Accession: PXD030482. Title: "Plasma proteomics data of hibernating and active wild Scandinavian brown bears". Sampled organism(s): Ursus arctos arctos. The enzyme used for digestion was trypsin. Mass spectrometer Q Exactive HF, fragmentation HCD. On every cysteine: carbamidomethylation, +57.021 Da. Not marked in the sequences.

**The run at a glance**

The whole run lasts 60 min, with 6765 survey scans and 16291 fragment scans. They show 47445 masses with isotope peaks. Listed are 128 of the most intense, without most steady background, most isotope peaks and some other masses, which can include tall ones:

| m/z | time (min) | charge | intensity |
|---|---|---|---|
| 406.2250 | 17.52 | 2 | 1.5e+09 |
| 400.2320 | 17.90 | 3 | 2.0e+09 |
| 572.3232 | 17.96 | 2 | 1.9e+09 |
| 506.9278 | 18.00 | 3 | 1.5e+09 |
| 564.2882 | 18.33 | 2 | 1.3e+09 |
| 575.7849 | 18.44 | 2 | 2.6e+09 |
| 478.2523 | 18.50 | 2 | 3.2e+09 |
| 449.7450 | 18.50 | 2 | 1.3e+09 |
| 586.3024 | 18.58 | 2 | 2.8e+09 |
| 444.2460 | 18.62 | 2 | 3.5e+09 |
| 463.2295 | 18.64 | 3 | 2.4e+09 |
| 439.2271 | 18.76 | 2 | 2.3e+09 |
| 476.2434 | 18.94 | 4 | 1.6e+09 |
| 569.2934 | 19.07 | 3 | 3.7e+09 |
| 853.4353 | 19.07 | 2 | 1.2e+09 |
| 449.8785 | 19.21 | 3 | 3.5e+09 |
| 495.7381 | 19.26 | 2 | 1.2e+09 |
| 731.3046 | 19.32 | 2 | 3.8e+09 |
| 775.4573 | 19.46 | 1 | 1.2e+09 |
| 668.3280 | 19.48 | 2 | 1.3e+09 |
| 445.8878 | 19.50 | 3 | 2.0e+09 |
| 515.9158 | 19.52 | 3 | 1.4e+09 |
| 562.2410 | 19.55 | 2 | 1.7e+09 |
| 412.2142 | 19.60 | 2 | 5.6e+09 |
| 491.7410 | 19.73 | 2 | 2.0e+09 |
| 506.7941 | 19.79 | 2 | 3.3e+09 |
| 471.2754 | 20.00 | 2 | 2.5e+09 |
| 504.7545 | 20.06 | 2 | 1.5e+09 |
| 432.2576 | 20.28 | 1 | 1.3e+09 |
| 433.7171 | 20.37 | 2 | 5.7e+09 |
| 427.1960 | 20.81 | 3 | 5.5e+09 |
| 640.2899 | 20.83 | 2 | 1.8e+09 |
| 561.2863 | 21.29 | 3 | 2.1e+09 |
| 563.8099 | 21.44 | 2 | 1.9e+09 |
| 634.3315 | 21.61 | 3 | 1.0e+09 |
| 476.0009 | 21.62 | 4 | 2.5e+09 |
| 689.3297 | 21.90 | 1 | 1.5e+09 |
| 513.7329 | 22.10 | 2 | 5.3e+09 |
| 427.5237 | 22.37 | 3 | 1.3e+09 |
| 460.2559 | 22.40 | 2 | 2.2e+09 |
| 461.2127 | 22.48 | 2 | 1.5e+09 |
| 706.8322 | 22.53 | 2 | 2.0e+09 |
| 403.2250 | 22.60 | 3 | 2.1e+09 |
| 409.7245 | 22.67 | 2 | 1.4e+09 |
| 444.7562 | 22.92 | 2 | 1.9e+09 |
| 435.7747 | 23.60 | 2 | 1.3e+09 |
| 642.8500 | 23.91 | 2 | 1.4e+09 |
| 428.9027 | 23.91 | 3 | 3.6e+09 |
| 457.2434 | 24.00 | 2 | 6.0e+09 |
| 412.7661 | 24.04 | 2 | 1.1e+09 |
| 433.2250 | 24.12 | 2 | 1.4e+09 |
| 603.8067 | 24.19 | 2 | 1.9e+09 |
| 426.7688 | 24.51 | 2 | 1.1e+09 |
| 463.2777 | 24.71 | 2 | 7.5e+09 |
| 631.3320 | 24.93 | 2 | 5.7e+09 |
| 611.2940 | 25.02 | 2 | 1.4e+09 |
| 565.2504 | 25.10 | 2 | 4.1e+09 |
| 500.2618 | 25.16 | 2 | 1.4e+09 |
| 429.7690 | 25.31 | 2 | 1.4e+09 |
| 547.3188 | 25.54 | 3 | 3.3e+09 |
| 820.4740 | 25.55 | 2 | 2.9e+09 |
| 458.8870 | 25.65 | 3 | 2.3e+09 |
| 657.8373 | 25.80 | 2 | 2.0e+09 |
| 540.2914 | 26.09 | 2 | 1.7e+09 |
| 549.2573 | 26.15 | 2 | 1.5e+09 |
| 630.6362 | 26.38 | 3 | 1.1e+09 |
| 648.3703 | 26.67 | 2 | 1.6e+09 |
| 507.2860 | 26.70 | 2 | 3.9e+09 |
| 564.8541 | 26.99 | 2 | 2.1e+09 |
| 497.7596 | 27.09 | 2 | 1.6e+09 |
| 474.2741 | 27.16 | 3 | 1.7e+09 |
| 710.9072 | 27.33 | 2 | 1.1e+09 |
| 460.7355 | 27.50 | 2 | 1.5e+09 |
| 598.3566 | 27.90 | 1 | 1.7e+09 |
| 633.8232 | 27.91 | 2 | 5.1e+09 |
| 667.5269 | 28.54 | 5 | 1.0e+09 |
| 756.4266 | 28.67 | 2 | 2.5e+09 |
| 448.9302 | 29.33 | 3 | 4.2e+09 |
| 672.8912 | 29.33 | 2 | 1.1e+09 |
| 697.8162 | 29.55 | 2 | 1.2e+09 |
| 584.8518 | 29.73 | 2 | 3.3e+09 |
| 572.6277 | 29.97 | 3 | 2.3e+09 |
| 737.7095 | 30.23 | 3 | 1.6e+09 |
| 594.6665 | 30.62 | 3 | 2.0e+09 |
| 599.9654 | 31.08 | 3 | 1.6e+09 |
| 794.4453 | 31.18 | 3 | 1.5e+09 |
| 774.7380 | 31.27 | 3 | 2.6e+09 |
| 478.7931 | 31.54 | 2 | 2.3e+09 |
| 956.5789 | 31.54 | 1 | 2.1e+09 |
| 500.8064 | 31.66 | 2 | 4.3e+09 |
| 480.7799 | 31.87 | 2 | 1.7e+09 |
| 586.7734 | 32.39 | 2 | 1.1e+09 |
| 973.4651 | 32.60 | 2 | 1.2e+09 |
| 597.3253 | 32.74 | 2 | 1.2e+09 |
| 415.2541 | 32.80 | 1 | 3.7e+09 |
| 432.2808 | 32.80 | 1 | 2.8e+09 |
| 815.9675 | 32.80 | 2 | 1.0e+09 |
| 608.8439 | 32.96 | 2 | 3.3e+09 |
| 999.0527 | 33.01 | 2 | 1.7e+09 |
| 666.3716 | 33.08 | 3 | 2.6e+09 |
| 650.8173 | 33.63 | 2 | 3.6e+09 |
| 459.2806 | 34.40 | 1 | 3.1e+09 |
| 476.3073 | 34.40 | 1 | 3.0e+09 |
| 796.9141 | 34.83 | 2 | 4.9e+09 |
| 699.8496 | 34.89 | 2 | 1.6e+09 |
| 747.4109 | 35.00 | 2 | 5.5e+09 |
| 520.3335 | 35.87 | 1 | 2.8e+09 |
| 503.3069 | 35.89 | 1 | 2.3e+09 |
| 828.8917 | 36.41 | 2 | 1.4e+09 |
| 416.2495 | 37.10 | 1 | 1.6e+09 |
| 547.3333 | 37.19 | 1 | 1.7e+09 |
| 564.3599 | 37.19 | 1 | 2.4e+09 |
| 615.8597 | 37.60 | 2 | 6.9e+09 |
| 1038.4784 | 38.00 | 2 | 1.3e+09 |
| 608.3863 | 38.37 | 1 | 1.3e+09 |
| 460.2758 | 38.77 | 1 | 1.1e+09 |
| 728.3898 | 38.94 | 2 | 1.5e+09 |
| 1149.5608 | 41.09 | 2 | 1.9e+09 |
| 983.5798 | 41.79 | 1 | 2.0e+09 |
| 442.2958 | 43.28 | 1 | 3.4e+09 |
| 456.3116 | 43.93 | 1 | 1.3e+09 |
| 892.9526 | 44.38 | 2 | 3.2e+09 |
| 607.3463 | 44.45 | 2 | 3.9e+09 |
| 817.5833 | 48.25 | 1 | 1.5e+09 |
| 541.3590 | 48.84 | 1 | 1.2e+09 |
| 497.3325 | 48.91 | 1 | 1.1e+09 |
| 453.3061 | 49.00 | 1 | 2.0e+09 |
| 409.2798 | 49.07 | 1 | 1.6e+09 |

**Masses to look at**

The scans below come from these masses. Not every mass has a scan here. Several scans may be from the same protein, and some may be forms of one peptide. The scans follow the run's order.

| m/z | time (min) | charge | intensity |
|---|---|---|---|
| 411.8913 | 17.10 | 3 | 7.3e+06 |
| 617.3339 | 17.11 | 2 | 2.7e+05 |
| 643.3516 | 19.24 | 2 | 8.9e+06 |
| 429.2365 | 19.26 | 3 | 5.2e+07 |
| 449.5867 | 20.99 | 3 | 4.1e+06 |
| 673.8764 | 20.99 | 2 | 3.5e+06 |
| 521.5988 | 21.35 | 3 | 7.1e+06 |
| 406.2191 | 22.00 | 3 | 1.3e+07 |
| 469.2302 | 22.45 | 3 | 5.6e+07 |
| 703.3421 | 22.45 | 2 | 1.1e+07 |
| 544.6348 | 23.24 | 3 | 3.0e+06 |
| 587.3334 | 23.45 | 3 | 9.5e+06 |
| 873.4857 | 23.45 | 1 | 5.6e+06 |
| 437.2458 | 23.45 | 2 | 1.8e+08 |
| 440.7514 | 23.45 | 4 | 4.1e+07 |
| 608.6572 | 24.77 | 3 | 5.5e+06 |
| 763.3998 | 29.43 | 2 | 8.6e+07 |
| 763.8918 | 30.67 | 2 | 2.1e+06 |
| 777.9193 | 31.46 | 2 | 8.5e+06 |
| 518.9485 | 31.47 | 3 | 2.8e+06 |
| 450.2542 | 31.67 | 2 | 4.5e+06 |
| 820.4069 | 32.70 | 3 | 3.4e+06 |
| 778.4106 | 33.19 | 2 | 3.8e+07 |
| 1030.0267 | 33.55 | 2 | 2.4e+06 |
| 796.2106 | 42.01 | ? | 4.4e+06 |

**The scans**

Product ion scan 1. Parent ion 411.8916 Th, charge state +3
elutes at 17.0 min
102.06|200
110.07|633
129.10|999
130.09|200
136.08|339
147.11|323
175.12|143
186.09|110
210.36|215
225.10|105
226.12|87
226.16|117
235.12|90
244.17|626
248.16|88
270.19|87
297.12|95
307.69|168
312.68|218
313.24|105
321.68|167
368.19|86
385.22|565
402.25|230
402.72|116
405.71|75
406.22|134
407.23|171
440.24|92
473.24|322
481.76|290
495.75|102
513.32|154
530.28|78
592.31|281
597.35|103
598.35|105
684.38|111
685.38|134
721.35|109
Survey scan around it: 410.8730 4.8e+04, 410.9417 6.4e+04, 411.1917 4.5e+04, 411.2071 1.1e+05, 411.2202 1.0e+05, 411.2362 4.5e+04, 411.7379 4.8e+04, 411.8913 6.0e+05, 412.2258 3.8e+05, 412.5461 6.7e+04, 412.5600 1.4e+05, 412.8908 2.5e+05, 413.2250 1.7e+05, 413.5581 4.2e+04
Ions assigned: 147.11 y1 +K | 244.17 y2 +P | 407.23 y3 +Y | 592.31 y5 +GQ | 721.35 y6 +E | 270.19 b2 +RL | 385.22 b3 +D | 513.32 b4 +K | 321.68 b5^2+ +E | 495.75 b8^2+ +GQY | 129.10 y1-18 | 130.09 y1-17 | 226.16 y2-18 | 530.28 y9-18^2+ | 368.19 b3-17 | 248.16 b4-18^2+ | 312.68 b5-18^2+ | 405.71 b7-17^2+ | 406.22 p-17^3+ | 186.09 internal GQ | 102.06 Imm-E | 136.08 Imm-Y
Sequences that fit:
- RLDKEGQYPK, probability 99%
Source protein: Complement C3 (C3, A0A8M1FPW0, Ursus maritimus)

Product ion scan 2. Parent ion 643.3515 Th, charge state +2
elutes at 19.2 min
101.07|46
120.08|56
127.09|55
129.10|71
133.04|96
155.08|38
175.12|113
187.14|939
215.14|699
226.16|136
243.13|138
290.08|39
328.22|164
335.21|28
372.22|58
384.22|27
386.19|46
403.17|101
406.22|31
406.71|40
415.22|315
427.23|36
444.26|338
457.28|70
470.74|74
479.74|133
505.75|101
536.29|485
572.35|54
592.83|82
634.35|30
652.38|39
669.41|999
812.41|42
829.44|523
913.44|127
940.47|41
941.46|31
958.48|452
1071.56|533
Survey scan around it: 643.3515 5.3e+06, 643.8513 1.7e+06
Ions assigned: 175.12 y1 +R | 444.26 y4 +PAT | 572.35 y5 +K | 669.41 y6 +P | 335.21 y6^2+ | 829.44 y7 +C | 415.22 y7^2+ | 958.48 y8 +E | 479.74 y8^2+ | 1071.56 y9 +L | 536.29 y9^2+ | 592.83 y10^2+ +I | 215.14 b2 +TI | 328.22 b3 +L | 427.23 y4-17 | 652.38 y6-17 | 812.41 y7-17 | 406.22 y7-18^2+ | 406.71 y7-17^2+ | 940.47 y8-18 | 941.46 y8-17 | 470.74 y8-18^2+ | 187.14 a2 | 634.35 p-18^2+ | 226.16 internal PK | 243.13 internal LE | 290.08 internal EC | 386.19 internal CPK | 403.17 internal LEC | 133.04 Imm-C(cam)
Sequences that fit:
- TILECPKPATR, probability 99%
Source protein: Complement C3 (C3, A0A8M1FPW0, Ursus maritimus)

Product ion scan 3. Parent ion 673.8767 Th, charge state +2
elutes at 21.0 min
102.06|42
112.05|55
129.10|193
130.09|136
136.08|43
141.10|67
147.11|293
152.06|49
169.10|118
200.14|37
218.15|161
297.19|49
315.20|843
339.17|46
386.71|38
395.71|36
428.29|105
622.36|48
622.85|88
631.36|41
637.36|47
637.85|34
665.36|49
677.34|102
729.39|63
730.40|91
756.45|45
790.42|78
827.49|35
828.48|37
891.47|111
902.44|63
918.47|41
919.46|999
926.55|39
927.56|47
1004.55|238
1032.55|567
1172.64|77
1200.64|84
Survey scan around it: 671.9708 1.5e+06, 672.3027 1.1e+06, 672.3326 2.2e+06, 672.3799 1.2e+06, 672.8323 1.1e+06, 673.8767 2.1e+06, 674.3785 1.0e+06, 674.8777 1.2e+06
Ions assigned: 147.11 y1 +K | 218.15 y2 +A | 315.20 y3 +P | 428.29 y4 +I | 677.34 b5 | 339.17 b5^2+ | 790.42 b6 +I | 395.71 b6^2+ | 919.46 b7 +E | 1032.55 b8 +I | 1200.64 b10 +PA | 129.10 y1-18 | 130.09 y1-17 | 200.14 y2-18 | 297.19 y3-18 | 386.71 b6-18^2+ | 902.44 b7-17 | 891.47 a7 | 1004.55 a8 | 1172.64 a10 | 665.36 p-17^2+ | 141.10 internal PA-28 | 169.10 internal PA | 102.06 Imm-E | 136.08 Imm-Y
Sequences that fit:
- RYQQTIEIPAK, probability 99%
Source protein: Complement C3 (C3, A0A8M1FPW0, Ursus maritimus)

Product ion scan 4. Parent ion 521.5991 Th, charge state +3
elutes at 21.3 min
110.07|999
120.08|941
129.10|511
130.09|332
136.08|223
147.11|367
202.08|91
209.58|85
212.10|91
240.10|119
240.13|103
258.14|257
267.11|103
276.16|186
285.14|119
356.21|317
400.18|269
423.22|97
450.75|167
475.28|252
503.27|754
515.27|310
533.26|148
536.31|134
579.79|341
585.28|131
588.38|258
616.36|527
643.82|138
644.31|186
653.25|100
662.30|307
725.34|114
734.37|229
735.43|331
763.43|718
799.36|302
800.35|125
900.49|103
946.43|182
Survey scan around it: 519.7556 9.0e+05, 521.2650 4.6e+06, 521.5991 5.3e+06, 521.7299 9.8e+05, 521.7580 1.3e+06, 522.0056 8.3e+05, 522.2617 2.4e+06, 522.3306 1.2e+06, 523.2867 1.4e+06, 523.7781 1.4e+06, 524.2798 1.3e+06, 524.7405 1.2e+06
Ions assigned: 147.11 y1 +K | 276.16 y2 +E | 533.26 y4 +EQ | 662.30 y5 +E | 799.36 y6 +H | 400.18 y6^2+ | 946.43 y7 +F | 356.21 b3 +RAQ | 503.27 b4 +F | 616.36 b5 +I | 763.43 b6 +F | 900.49 b7 +H | 450.75 b7^2+ | 515.27 b8^2+ +E | 579.79 b9^2+ +E | 643.82 b10^2+ +Q | 129.10 y1-18 | 130.09 y1-17 | 258.14 y2-18 | 475.28 a4 | 735.43 a6 | 267.11 internal HE | 285.14 internal FH | 110.07 Imm-H | 120.08 Imm-F
Sequences that fit:
- RAQFIFHEEQEK via the M+1 peak, probability 99%
Source protein: Complement C3 (C3, A0A8M1FPW0, Ursus maritimus)

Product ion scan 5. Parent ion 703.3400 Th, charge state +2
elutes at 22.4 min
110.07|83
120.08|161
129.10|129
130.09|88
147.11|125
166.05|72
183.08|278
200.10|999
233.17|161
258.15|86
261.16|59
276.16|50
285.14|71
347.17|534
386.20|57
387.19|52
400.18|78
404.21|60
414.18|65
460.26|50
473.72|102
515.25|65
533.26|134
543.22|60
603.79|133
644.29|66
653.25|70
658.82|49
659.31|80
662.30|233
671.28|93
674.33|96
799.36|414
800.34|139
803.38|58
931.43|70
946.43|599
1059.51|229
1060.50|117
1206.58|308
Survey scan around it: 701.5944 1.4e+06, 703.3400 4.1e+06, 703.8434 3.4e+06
Ions assigned: 147.11 y1 +K | 404.21 y3 +QE | 533.26 y4 +E | 662.30 y5 +E | 799.36 y6 +H | 400.18 y6^2+ | 946.43 y7 +F | 473.72 y7^2+ | 1059.51 y8 +I | 1206.58 y9 +F | 603.79 y9^2+ | 200.10 b2 +AQ | 347.17 b3 +F | 460.26 b4 +I | 129.10 y1-18 | 130.09 y1-17 | 258.15 y2-18 | 386.20 y3-18 | 387.19 y3-17 | 515.25 y4-18 | 644.29 y5-18 | 658.82 y10-18^2+ | 659.31 y10-17^2+ | 183.08 b2-17 | 233.17 internal FI-28 | 261.16 internal FI | 285.14 internal FH | 414.18 internal FHE | 543.22 internal FHEE | 110.07 Imm-H | 120.08 Imm-F
Sequences that fit:
- AQFIFHEEQEK, probability 99%
Source protein: Complement C3 (C3, A0A8M1FPW0, Ursus maritimus)

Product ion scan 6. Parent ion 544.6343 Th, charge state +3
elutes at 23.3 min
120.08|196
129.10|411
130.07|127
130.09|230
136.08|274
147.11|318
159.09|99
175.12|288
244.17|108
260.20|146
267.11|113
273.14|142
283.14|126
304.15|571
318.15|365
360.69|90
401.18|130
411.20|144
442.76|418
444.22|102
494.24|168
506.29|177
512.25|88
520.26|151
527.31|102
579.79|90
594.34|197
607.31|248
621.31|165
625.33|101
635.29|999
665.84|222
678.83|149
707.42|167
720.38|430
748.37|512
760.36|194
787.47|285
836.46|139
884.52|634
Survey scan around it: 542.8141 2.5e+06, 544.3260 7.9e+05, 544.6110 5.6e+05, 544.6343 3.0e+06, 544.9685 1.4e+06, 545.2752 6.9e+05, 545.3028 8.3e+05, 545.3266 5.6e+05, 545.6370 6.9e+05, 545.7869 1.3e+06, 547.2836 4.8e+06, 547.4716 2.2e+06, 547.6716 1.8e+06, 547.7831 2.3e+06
Ions assigned: 147.11 y1 +K | 260.20 y2 +L | 787.47 y7 | 884.52 y8 +P | 442.76 y8^2+ | 506.29 y13^3+ | 401.18 b3 +DER | 635.29 b5 +PH | 318.15 b5^2+ | 748.37 b6 +L | 579.79 b10^2+ | 129.10 y1-18 | 130.09 y1-17 | 621.31 b11-18^2+ | 720.38 a6 | 283.14 internal PGQ | 411.20 internal PGQQ | 512.25 internal PGQQT | 520.26 internal ERPH | 625.33 internal PGQQTI
Sequences that fit:
- DERPHLPGQQTILK, probability 99%
Source protein: Complement C3 (C3, A0A8M1FPW0, Ursus maritimus)

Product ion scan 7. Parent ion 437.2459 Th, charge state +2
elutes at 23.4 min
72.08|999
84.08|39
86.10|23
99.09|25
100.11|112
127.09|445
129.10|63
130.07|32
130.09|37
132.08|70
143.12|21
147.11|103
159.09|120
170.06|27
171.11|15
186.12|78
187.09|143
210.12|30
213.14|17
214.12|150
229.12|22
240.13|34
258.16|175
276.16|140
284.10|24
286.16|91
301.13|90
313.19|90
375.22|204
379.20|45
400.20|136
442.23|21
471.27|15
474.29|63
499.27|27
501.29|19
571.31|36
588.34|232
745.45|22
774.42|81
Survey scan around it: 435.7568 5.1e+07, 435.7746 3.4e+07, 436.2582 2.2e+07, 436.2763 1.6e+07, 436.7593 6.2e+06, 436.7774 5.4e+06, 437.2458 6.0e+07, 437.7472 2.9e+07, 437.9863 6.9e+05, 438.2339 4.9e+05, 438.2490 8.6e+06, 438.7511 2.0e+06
Ions assigned: 147.11 y1 +K | 276.16 y2 +E | 375.22 y3 +V | 474.29 y4 +V | 588.34 y5 +N | 774.42 y6 +W | 286.16 b2 +VW | 400.20 b3 +N | 499.27 b4 +V | 129.10 y1-18 | 130.09 y1-17 | 571.31 y5-17 | 379.20 y6-17^2+ | 258.16 a2 | 471.27 a4 | 186.12 internal NV-28 | 214.12 internal NV | 229.12 internal VE | 301.13 internal WN | 313.19 internal NVV | 442.23 internal NVVE | 72.08 Imm-V | 84.08 Imm-K-17 | 159.09 Imm-W
Sequences that fit:
- VWNVVEK, probability 99%
Source protein: Complement C3 (C3, A0A8M1FPW0, Ursus maritimus)

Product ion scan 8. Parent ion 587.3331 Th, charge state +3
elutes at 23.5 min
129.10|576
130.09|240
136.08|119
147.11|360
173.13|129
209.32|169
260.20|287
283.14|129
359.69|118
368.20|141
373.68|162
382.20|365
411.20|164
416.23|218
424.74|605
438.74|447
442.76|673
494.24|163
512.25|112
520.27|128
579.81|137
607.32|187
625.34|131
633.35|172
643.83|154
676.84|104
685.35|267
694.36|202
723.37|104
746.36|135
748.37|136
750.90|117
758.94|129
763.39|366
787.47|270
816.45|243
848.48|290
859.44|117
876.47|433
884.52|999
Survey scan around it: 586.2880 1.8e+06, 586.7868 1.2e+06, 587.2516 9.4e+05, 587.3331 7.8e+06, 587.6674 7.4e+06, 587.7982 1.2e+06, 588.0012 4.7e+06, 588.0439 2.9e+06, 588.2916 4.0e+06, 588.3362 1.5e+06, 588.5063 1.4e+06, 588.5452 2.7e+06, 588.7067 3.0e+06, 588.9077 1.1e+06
Relative to scan 6, this peptide measures about 128.10 Da heavier. Shared peaks include scan 6's y1, y2, y7, y8 and y8^2+. Moved by the same mass, divided by the ion's charge: scan 6's b5 to 763.39 (b6 here), b5^2+ to 382.20 (b6^2+ here), b6 to 876.47 (b7 here), b10^2+ to 643.83 (b11^2+ here).
Ions assigned: 147.11 y1 +K | 260.20 y2 +L | 787.47 y7 | 884.52 y8 +P | 442.76 y8^2+ | 758.94 y13^2+ | 816.45 y14^2+ +D | 763.39 b6 | 382.20 b6^2+ | 876.47 b7 +L | 438.74 b7^2+ | 579.81 b10^2+ +PGQ | 643.83 b11^2+ +Q | 694.36 b12^2+ +T | 750.90 b13^2+ +I | 129.10 y1-18 | 130.09 y1-17 | 512.25 b4-17 | 746.36 b6-17 | 373.68 b6-17^2+ | 859.44 b7-17 | 685.35 b12-18^2+ | 848.48 a7 | 283.14 internal PGQ | 411.20 internal PGQQ | 520.27 internal ERPH | 625.34 internal PGQQTI
Sequences that fit:
- KDERPHLPGQQTILK, probability 99%
Source protein: Complement C3 (C3, A0A8M1FPW0, Ursus maritimus)

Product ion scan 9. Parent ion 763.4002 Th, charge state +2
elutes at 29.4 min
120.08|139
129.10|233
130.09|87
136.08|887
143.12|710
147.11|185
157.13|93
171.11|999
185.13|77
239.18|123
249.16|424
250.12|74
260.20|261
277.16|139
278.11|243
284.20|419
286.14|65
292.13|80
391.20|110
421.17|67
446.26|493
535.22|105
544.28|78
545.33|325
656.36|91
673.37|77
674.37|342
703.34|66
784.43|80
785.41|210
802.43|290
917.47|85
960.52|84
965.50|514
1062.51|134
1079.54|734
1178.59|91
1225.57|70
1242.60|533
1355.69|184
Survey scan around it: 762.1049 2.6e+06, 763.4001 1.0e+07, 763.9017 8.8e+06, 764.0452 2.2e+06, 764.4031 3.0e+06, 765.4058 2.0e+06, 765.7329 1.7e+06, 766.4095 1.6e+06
Ions assigned: 147.11 y1 +K | 260.20 y2 +L | 446.26 y4 +GE | 545.33 y5 +V | 674.37 y6 +E | 802.43 y7 +Q | 965.50 y8 +Y | 1079.54 y9 +N | 1242.60 y10 +Y | 1355.69 y11 +L | 171.11 b2 +AV | 284.20 b3 +L | 129.10 y1-18 | 130.09 y1-17 | 656.36 y6-18 | 784.43 y7-18 | 785.41 y7-17 | 1225.57 y10-17 | 544.28 b5-17 | 143.12 a2 | 249.16 internal LY-28 | 250.12 internal YN-28 | 277.16 internal LY | 278.11 internal YN | 286.14 internal EVG | 292.13 internal YQ | 391.20 internal LYN | 421.17 internal YQE | 535.22 internal NYQE | 136.08 Imm-Y
Sequences that fit:
- AVLYNYQEVGELK, probability 99%
Source protein: Complement C3 (C3, A0A8M1FPW0, Ursus maritimus)

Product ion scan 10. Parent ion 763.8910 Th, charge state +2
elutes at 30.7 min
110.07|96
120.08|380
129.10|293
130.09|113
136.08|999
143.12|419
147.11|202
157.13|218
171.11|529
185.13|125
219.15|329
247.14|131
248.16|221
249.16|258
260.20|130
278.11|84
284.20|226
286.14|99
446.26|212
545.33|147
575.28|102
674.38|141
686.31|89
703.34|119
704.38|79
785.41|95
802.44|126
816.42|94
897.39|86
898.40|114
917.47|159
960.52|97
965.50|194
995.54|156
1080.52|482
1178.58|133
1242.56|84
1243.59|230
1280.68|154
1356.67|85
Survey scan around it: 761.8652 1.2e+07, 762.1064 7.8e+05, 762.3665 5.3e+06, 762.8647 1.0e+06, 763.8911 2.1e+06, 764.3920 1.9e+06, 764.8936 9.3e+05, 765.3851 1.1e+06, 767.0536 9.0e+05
Against scan 9, this peptide measures about 0.98 Da heavier. Shared peaks include scan 9's b3, y1, y2, y4, y5, y6, y7 and y8. Shifted by that mass: scan 9's y9 to 1080.52, y10 to 1243.59, y11 to 1356.67.
Ions assigned: 147.11 y1 +K | 260.20 y2 +L | 446.26 y4 +GE | 545.33 y5 +V | 674.38 y6 +E | 802.44 y7 +Q | 965.50 y8 +Y | 1080.52 y9 +N[Deamidated] | 1243.59 y10 +Y | 1356.67 y11 +L | 171.11 b2 +AV | 284.20 b3 +L | 129.10 y1-18 | 130.09 y1-17 | 785.41 y7-17 | 143.12 a2 | 286.14 internal EVG | 136.08 Imm-Y
Sequences that fit:
- AVLYN[Deamidated]YQEVGELK, probability 99%
Source protein: Complement C3 (C3, A0A8M1FPW0, Ursus maritimus)

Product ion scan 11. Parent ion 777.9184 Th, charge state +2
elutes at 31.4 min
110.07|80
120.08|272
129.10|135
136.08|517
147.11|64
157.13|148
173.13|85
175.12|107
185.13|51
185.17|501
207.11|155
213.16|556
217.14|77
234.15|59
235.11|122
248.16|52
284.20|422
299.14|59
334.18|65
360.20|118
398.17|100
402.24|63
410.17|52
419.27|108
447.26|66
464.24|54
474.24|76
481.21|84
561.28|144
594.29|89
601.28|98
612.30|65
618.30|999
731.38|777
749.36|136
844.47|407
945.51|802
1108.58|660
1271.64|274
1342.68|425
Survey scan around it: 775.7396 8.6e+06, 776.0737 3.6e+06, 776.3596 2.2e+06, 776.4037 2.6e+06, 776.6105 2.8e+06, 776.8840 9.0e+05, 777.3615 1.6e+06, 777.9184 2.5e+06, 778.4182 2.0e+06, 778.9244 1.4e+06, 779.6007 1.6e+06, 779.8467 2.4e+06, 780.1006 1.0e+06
Ions assigned: 175.12 y1 +R | 360.20 y3 +GQ | 474.24 y4 +N | 561.28 y5 +S | 618.30 y6 +G | 731.38 y7 +I | 844.47 y8 +L | 945.51 y9 +T | 1108.58 y10 +Y | 1271.64 y11 +Y | 1342.68 y12 +A | 213.16 b2 +LV | 284.20 b3 +A | 447.26 b4 +Y | 601.28 y6-17 | 185.17 a2 | 419.27 a4 | 207.11 internal AY-28 | 235.11 internal AY | 334.18 internal VAY | 398.17 internal AYY | 136.08 Imm-Y
Sequences that fit:
- LVAYYTLIGSNGQR, probability 99%
Source protein: Complement C3 (C3, A0A8M1FPW0, Ursus maritimus)

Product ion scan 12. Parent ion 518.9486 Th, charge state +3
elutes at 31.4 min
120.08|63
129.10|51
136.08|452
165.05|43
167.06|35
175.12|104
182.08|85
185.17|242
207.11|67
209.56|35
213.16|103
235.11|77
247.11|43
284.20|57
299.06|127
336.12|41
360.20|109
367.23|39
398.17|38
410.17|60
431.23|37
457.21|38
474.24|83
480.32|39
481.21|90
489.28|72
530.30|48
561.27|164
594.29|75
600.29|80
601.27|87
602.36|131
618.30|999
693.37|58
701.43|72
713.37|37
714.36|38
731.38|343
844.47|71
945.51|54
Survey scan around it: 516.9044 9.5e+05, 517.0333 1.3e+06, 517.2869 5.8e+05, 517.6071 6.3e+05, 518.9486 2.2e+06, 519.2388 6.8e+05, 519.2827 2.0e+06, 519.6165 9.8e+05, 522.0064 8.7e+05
Same neutral mass as scan 11, in a different charge state and at about the same time. Recurring here: that scan's y1, y3, y4, y5, y6, y7, y8 and y9.
Ions assigned: 175.12 y1 +R | 360.20 y3 +GQ | 474.24 y4 +N | 561.27 y5 +S | 618.30 y6 +G | 731.38 y7 +I | 844.47 y8 +L | 945.51 y9 +T | 213.16 b2 +LV | 284.20 b3 +A | 457.21 y4-17 | 600.29 y6-18 | 601.27 y6-17 | 713.37 y7-18 | 714.36 y7-17 | 693.37 b6-18 | 185.17 a2 | 207.11 internal AY-28 | 235.11 internal AY | 398.17 internal AYY | 136.08 Imm-Y
Sequences that fit:
- LVAYYTLIGSNGQR, probability 99%
Source protein: Complement C3 (C3, A0A8M1FPW0, Ursus maritimus)

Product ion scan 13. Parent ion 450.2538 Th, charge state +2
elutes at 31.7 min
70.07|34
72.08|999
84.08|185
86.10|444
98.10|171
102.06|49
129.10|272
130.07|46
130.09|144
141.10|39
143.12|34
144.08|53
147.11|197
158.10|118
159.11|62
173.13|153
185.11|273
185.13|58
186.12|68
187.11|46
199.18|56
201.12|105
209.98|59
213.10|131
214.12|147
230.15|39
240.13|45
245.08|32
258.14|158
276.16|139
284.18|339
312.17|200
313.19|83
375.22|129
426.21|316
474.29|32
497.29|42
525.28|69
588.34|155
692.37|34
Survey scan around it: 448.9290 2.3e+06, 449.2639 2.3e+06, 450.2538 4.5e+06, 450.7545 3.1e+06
Compared with scan 7, this peptide measures about 26.02 Da heavier. Shared peaks include that scan's y1, y2, y3, y4 and y5. Moved by the same mass: that scan's b2 to 312.17, b3 to 426.21, b4 to 525.28.
Ions assigned: 147.11 y1 +K | 276.16 y2 +E | 375.22 y3 +V | 474.29 y4 +V | 588.34 y5 +N | 312.17 b2 +[Delta:H(2)C(2)]-VW | 426.21 b3 +N | 525.28 b4 +V | 129.10 y1-18 | 130.09 y1-17 | 258.14 y2-18 | 98.10 a1 | 284.18 a2 | 497.29 a4 | 186.12 internal NV-28 | 214.12 internal NV | 313.19 internal NVV | 72.08 Imm-V | 84.08 Imm-K-17 | 102.06 Imm-E
Sequences that fit:
- [Delta:H(2)C(2)]-VWNVVEK, probability 90%
Source protein: Complement C3 (C3, A0A8M1FPW0, Ursus maritimus)

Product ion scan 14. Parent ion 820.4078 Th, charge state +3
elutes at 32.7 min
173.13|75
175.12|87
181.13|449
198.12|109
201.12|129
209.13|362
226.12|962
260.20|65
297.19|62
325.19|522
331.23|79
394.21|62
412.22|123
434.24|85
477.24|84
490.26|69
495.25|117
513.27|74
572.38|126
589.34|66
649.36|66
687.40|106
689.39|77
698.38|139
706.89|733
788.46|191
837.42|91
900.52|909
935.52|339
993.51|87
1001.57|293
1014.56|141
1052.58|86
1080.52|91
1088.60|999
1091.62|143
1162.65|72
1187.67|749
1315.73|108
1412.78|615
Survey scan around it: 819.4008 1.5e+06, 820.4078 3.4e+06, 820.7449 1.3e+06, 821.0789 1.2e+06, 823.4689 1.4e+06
Ions assigned: 260.20 y2 +LK | 331.23 y3 +A | 572.38 y6 +AGL | 687.40 y7 +D | 788.46 y8 +T | 935.52 y9 +F | 1091.62 y11 +GV | 1162.65 y12 +A
Sequences that fit:
- ADIGCTAGSGKDYAGVFTDAGLALK via the M+1 peak, probability 90%
Source protein: Complement C3 (C3, A0A8M1FPW0, Ursus maritimus)

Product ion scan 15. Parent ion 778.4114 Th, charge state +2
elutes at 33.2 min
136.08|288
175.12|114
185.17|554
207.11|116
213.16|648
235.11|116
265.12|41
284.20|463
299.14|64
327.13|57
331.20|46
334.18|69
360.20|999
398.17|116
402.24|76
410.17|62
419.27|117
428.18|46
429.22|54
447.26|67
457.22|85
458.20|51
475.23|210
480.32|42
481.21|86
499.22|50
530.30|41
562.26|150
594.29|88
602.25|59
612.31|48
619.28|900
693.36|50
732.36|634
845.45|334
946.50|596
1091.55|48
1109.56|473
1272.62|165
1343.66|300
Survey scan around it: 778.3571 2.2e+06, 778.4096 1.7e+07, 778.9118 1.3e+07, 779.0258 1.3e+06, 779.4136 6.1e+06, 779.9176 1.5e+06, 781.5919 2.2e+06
Compared with scan 12, this peptide measures about 0.98 Da heavier. Shared peaks include scan 12's b2, b3, y1 and y3. Moved by the same mass: that scan's y4 to 475.23, y5 to 562.26, y6 to 619.28, y7 to 732.36, y8 to 845.45.
Ions assigned: 175.12 y1 +R | 360.20 y3 +GQ | 475.23 y4 +N[Deamidated] | 562.26 y5 +S | 619.28 y6 +G | 732.36 y7 +I | 845.45 y8 +L | 946.50 y9 +T | 1109.56 y10 +Y | 1272.62 y11 +Y | 1343.66 y12 +A | 213.16 b2 +LV | 284.20 b3 +A | 447.26 b4 +Y | 457.22 y4-18 | 458.20 y4-17 | 602.25 y6-17 | 1091.55 y10-18 | 693.36 b6-18 | 185.17 a2 | 419.27 a4 | 207.11 internal AY-28 | 235.11 internal AY | 265.12 internal YT | 299.14 internal YY-28 | 327.13 internal YY | 334.18 internal VAY | 398.17 internal AYY | 410.17 internal YYT-18 | 428.18 internal YYT | 499.22 internal AYYT | 136.08 Imm-Y
Sequences that fit:
- LVAYYTLIGSN[Deamidated]GQR, probability 99%
Source protein: Complement C3 (C3, A0A8M1FPW0, Ursus maritimus)

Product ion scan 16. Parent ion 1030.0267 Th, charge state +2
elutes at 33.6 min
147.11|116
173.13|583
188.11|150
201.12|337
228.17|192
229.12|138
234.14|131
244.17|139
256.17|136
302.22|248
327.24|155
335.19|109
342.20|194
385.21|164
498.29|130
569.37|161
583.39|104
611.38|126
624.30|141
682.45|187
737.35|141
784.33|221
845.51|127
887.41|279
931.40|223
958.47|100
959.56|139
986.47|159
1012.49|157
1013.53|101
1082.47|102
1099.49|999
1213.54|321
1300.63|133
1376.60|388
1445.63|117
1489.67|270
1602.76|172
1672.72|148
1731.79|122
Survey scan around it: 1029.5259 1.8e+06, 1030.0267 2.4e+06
Ions assigned: 147.11 y1 +K | 234.14 y2 +S | 335.19 y3 +T | 624.30 y6 +SMA | 784.33 y7 +C | 931.40 y8 +F | 1099.49 y10 +PA | 1213.54 y11 +N | 1376.60 y12 +Y | 1602.76 y14 +LL | 1731.79 y15 +E | 228.17 b2 +VK | 327.24 b3 +V | 569.37 b5 +EL | 682.45 b6 +L | 845.51 b7 +Y | 959.56 b8 +N | 1082.47 y10-17 | 201.12 internal VE-28 | 229.12 internal VE | 342.20 internal VEL
Sequences that fit:
- VKVELLYNPAFCSMATSK via the M+1 peak, probability 99%
Source protein: Complement C3 (C3, A0A8M1FPW0, Ursus maritimus)

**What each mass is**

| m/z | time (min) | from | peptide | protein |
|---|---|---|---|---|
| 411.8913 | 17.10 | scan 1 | RLDKEGQYPK | Complement C3 (A0A8M1FPW0) |
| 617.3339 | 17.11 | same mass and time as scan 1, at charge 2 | RLDKEGQYPK | Complement C3 (A0A8M1FPW0) |
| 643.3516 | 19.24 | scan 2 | TILECPKPATR | Complement C3 (A0A8M1FPW0) |
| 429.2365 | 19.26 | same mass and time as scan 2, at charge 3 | TILECPKPATR | Complement C3 (A0A8M1FPW0) |
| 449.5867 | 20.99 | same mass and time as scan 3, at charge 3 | RYQQTIEIPAK | Complement C3 (A0A8M1FPW0) |
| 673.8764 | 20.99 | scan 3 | RYQQTIEIPAK | Complement C3 (A0A8M1FPW0) |
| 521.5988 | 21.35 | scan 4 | RAQFIFHEEQEK via the M+1 peak | Complement C3 (A0A8M1FPW0) |
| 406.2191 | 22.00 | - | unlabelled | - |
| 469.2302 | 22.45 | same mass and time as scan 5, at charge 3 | AQFIFHEEQEK | Complement C3 (A0A8M1FPW0) |
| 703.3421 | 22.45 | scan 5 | AQFIFHEEQEK | Complement C3 (A0A8M1FPW0) |
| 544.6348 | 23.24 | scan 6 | DERPHLPGQQTILK | Complement C3 (A0A8M1FPW0) |
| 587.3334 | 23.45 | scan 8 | KDERPHLPGQQTILK | Complement C3 (A0A8M1FPW0) |
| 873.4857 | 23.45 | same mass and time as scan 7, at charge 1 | VWNVVEK | Complement C3 (A0A8M1FPW0) |
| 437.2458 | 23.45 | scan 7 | VWNVVEK | Complement C3 (A0A8M1FPW0) |
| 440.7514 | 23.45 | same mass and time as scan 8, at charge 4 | KDERPHLPGQQTILK | Complement C3 (A0A8M1FPW0) |
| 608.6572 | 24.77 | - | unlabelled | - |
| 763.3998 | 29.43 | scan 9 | AVLYNYQEVGELK | Complement C3 (A0A8M1FPW0) |
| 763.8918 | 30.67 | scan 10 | AVLYN[Deamidated]YQEVGELK | Complement C3 (A0A8M1FPW0) |
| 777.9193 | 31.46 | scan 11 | LVAYYTLIGSNGQR | Complement C3 (A0A8M1FPW0) |
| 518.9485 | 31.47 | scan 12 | LVAYYTLIGSNGQR | Complement C3 (A0A8M1FPW0) |
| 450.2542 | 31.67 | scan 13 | [Delta:H(2)C(2)]-VWNVVEK | Complement C3 (A0A8M1FPW0) |
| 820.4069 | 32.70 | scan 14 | ADIGCTAGSGKDYAGVFTDAGLALK via the M+1 peak | Complement C3 (A0A8M1FPW0) |
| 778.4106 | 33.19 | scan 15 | LVAYYTLIGSN[Deamidated]GQR | Complement C3 (A0A8M1FPW0) |
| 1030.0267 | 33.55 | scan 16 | VKVELLYNPAFCSMATSK via the M+1 peak | Complement C3 (A0A8M1FPW0) |
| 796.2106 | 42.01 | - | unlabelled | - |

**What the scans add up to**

- Scans 1, 2, 3, 4, 5, 6, 7, 8, 9, 10, 11, 12, 13, 14, 15 and 16: 12 peptides of Complement C3 (C3, A0A8M1FPW0, Ursus maritimus). These scans cover residues 530-543, 569-583, 615-646, 657-667, 678-687, 709-720, 850-880 and 882-892 of its 1663 residues.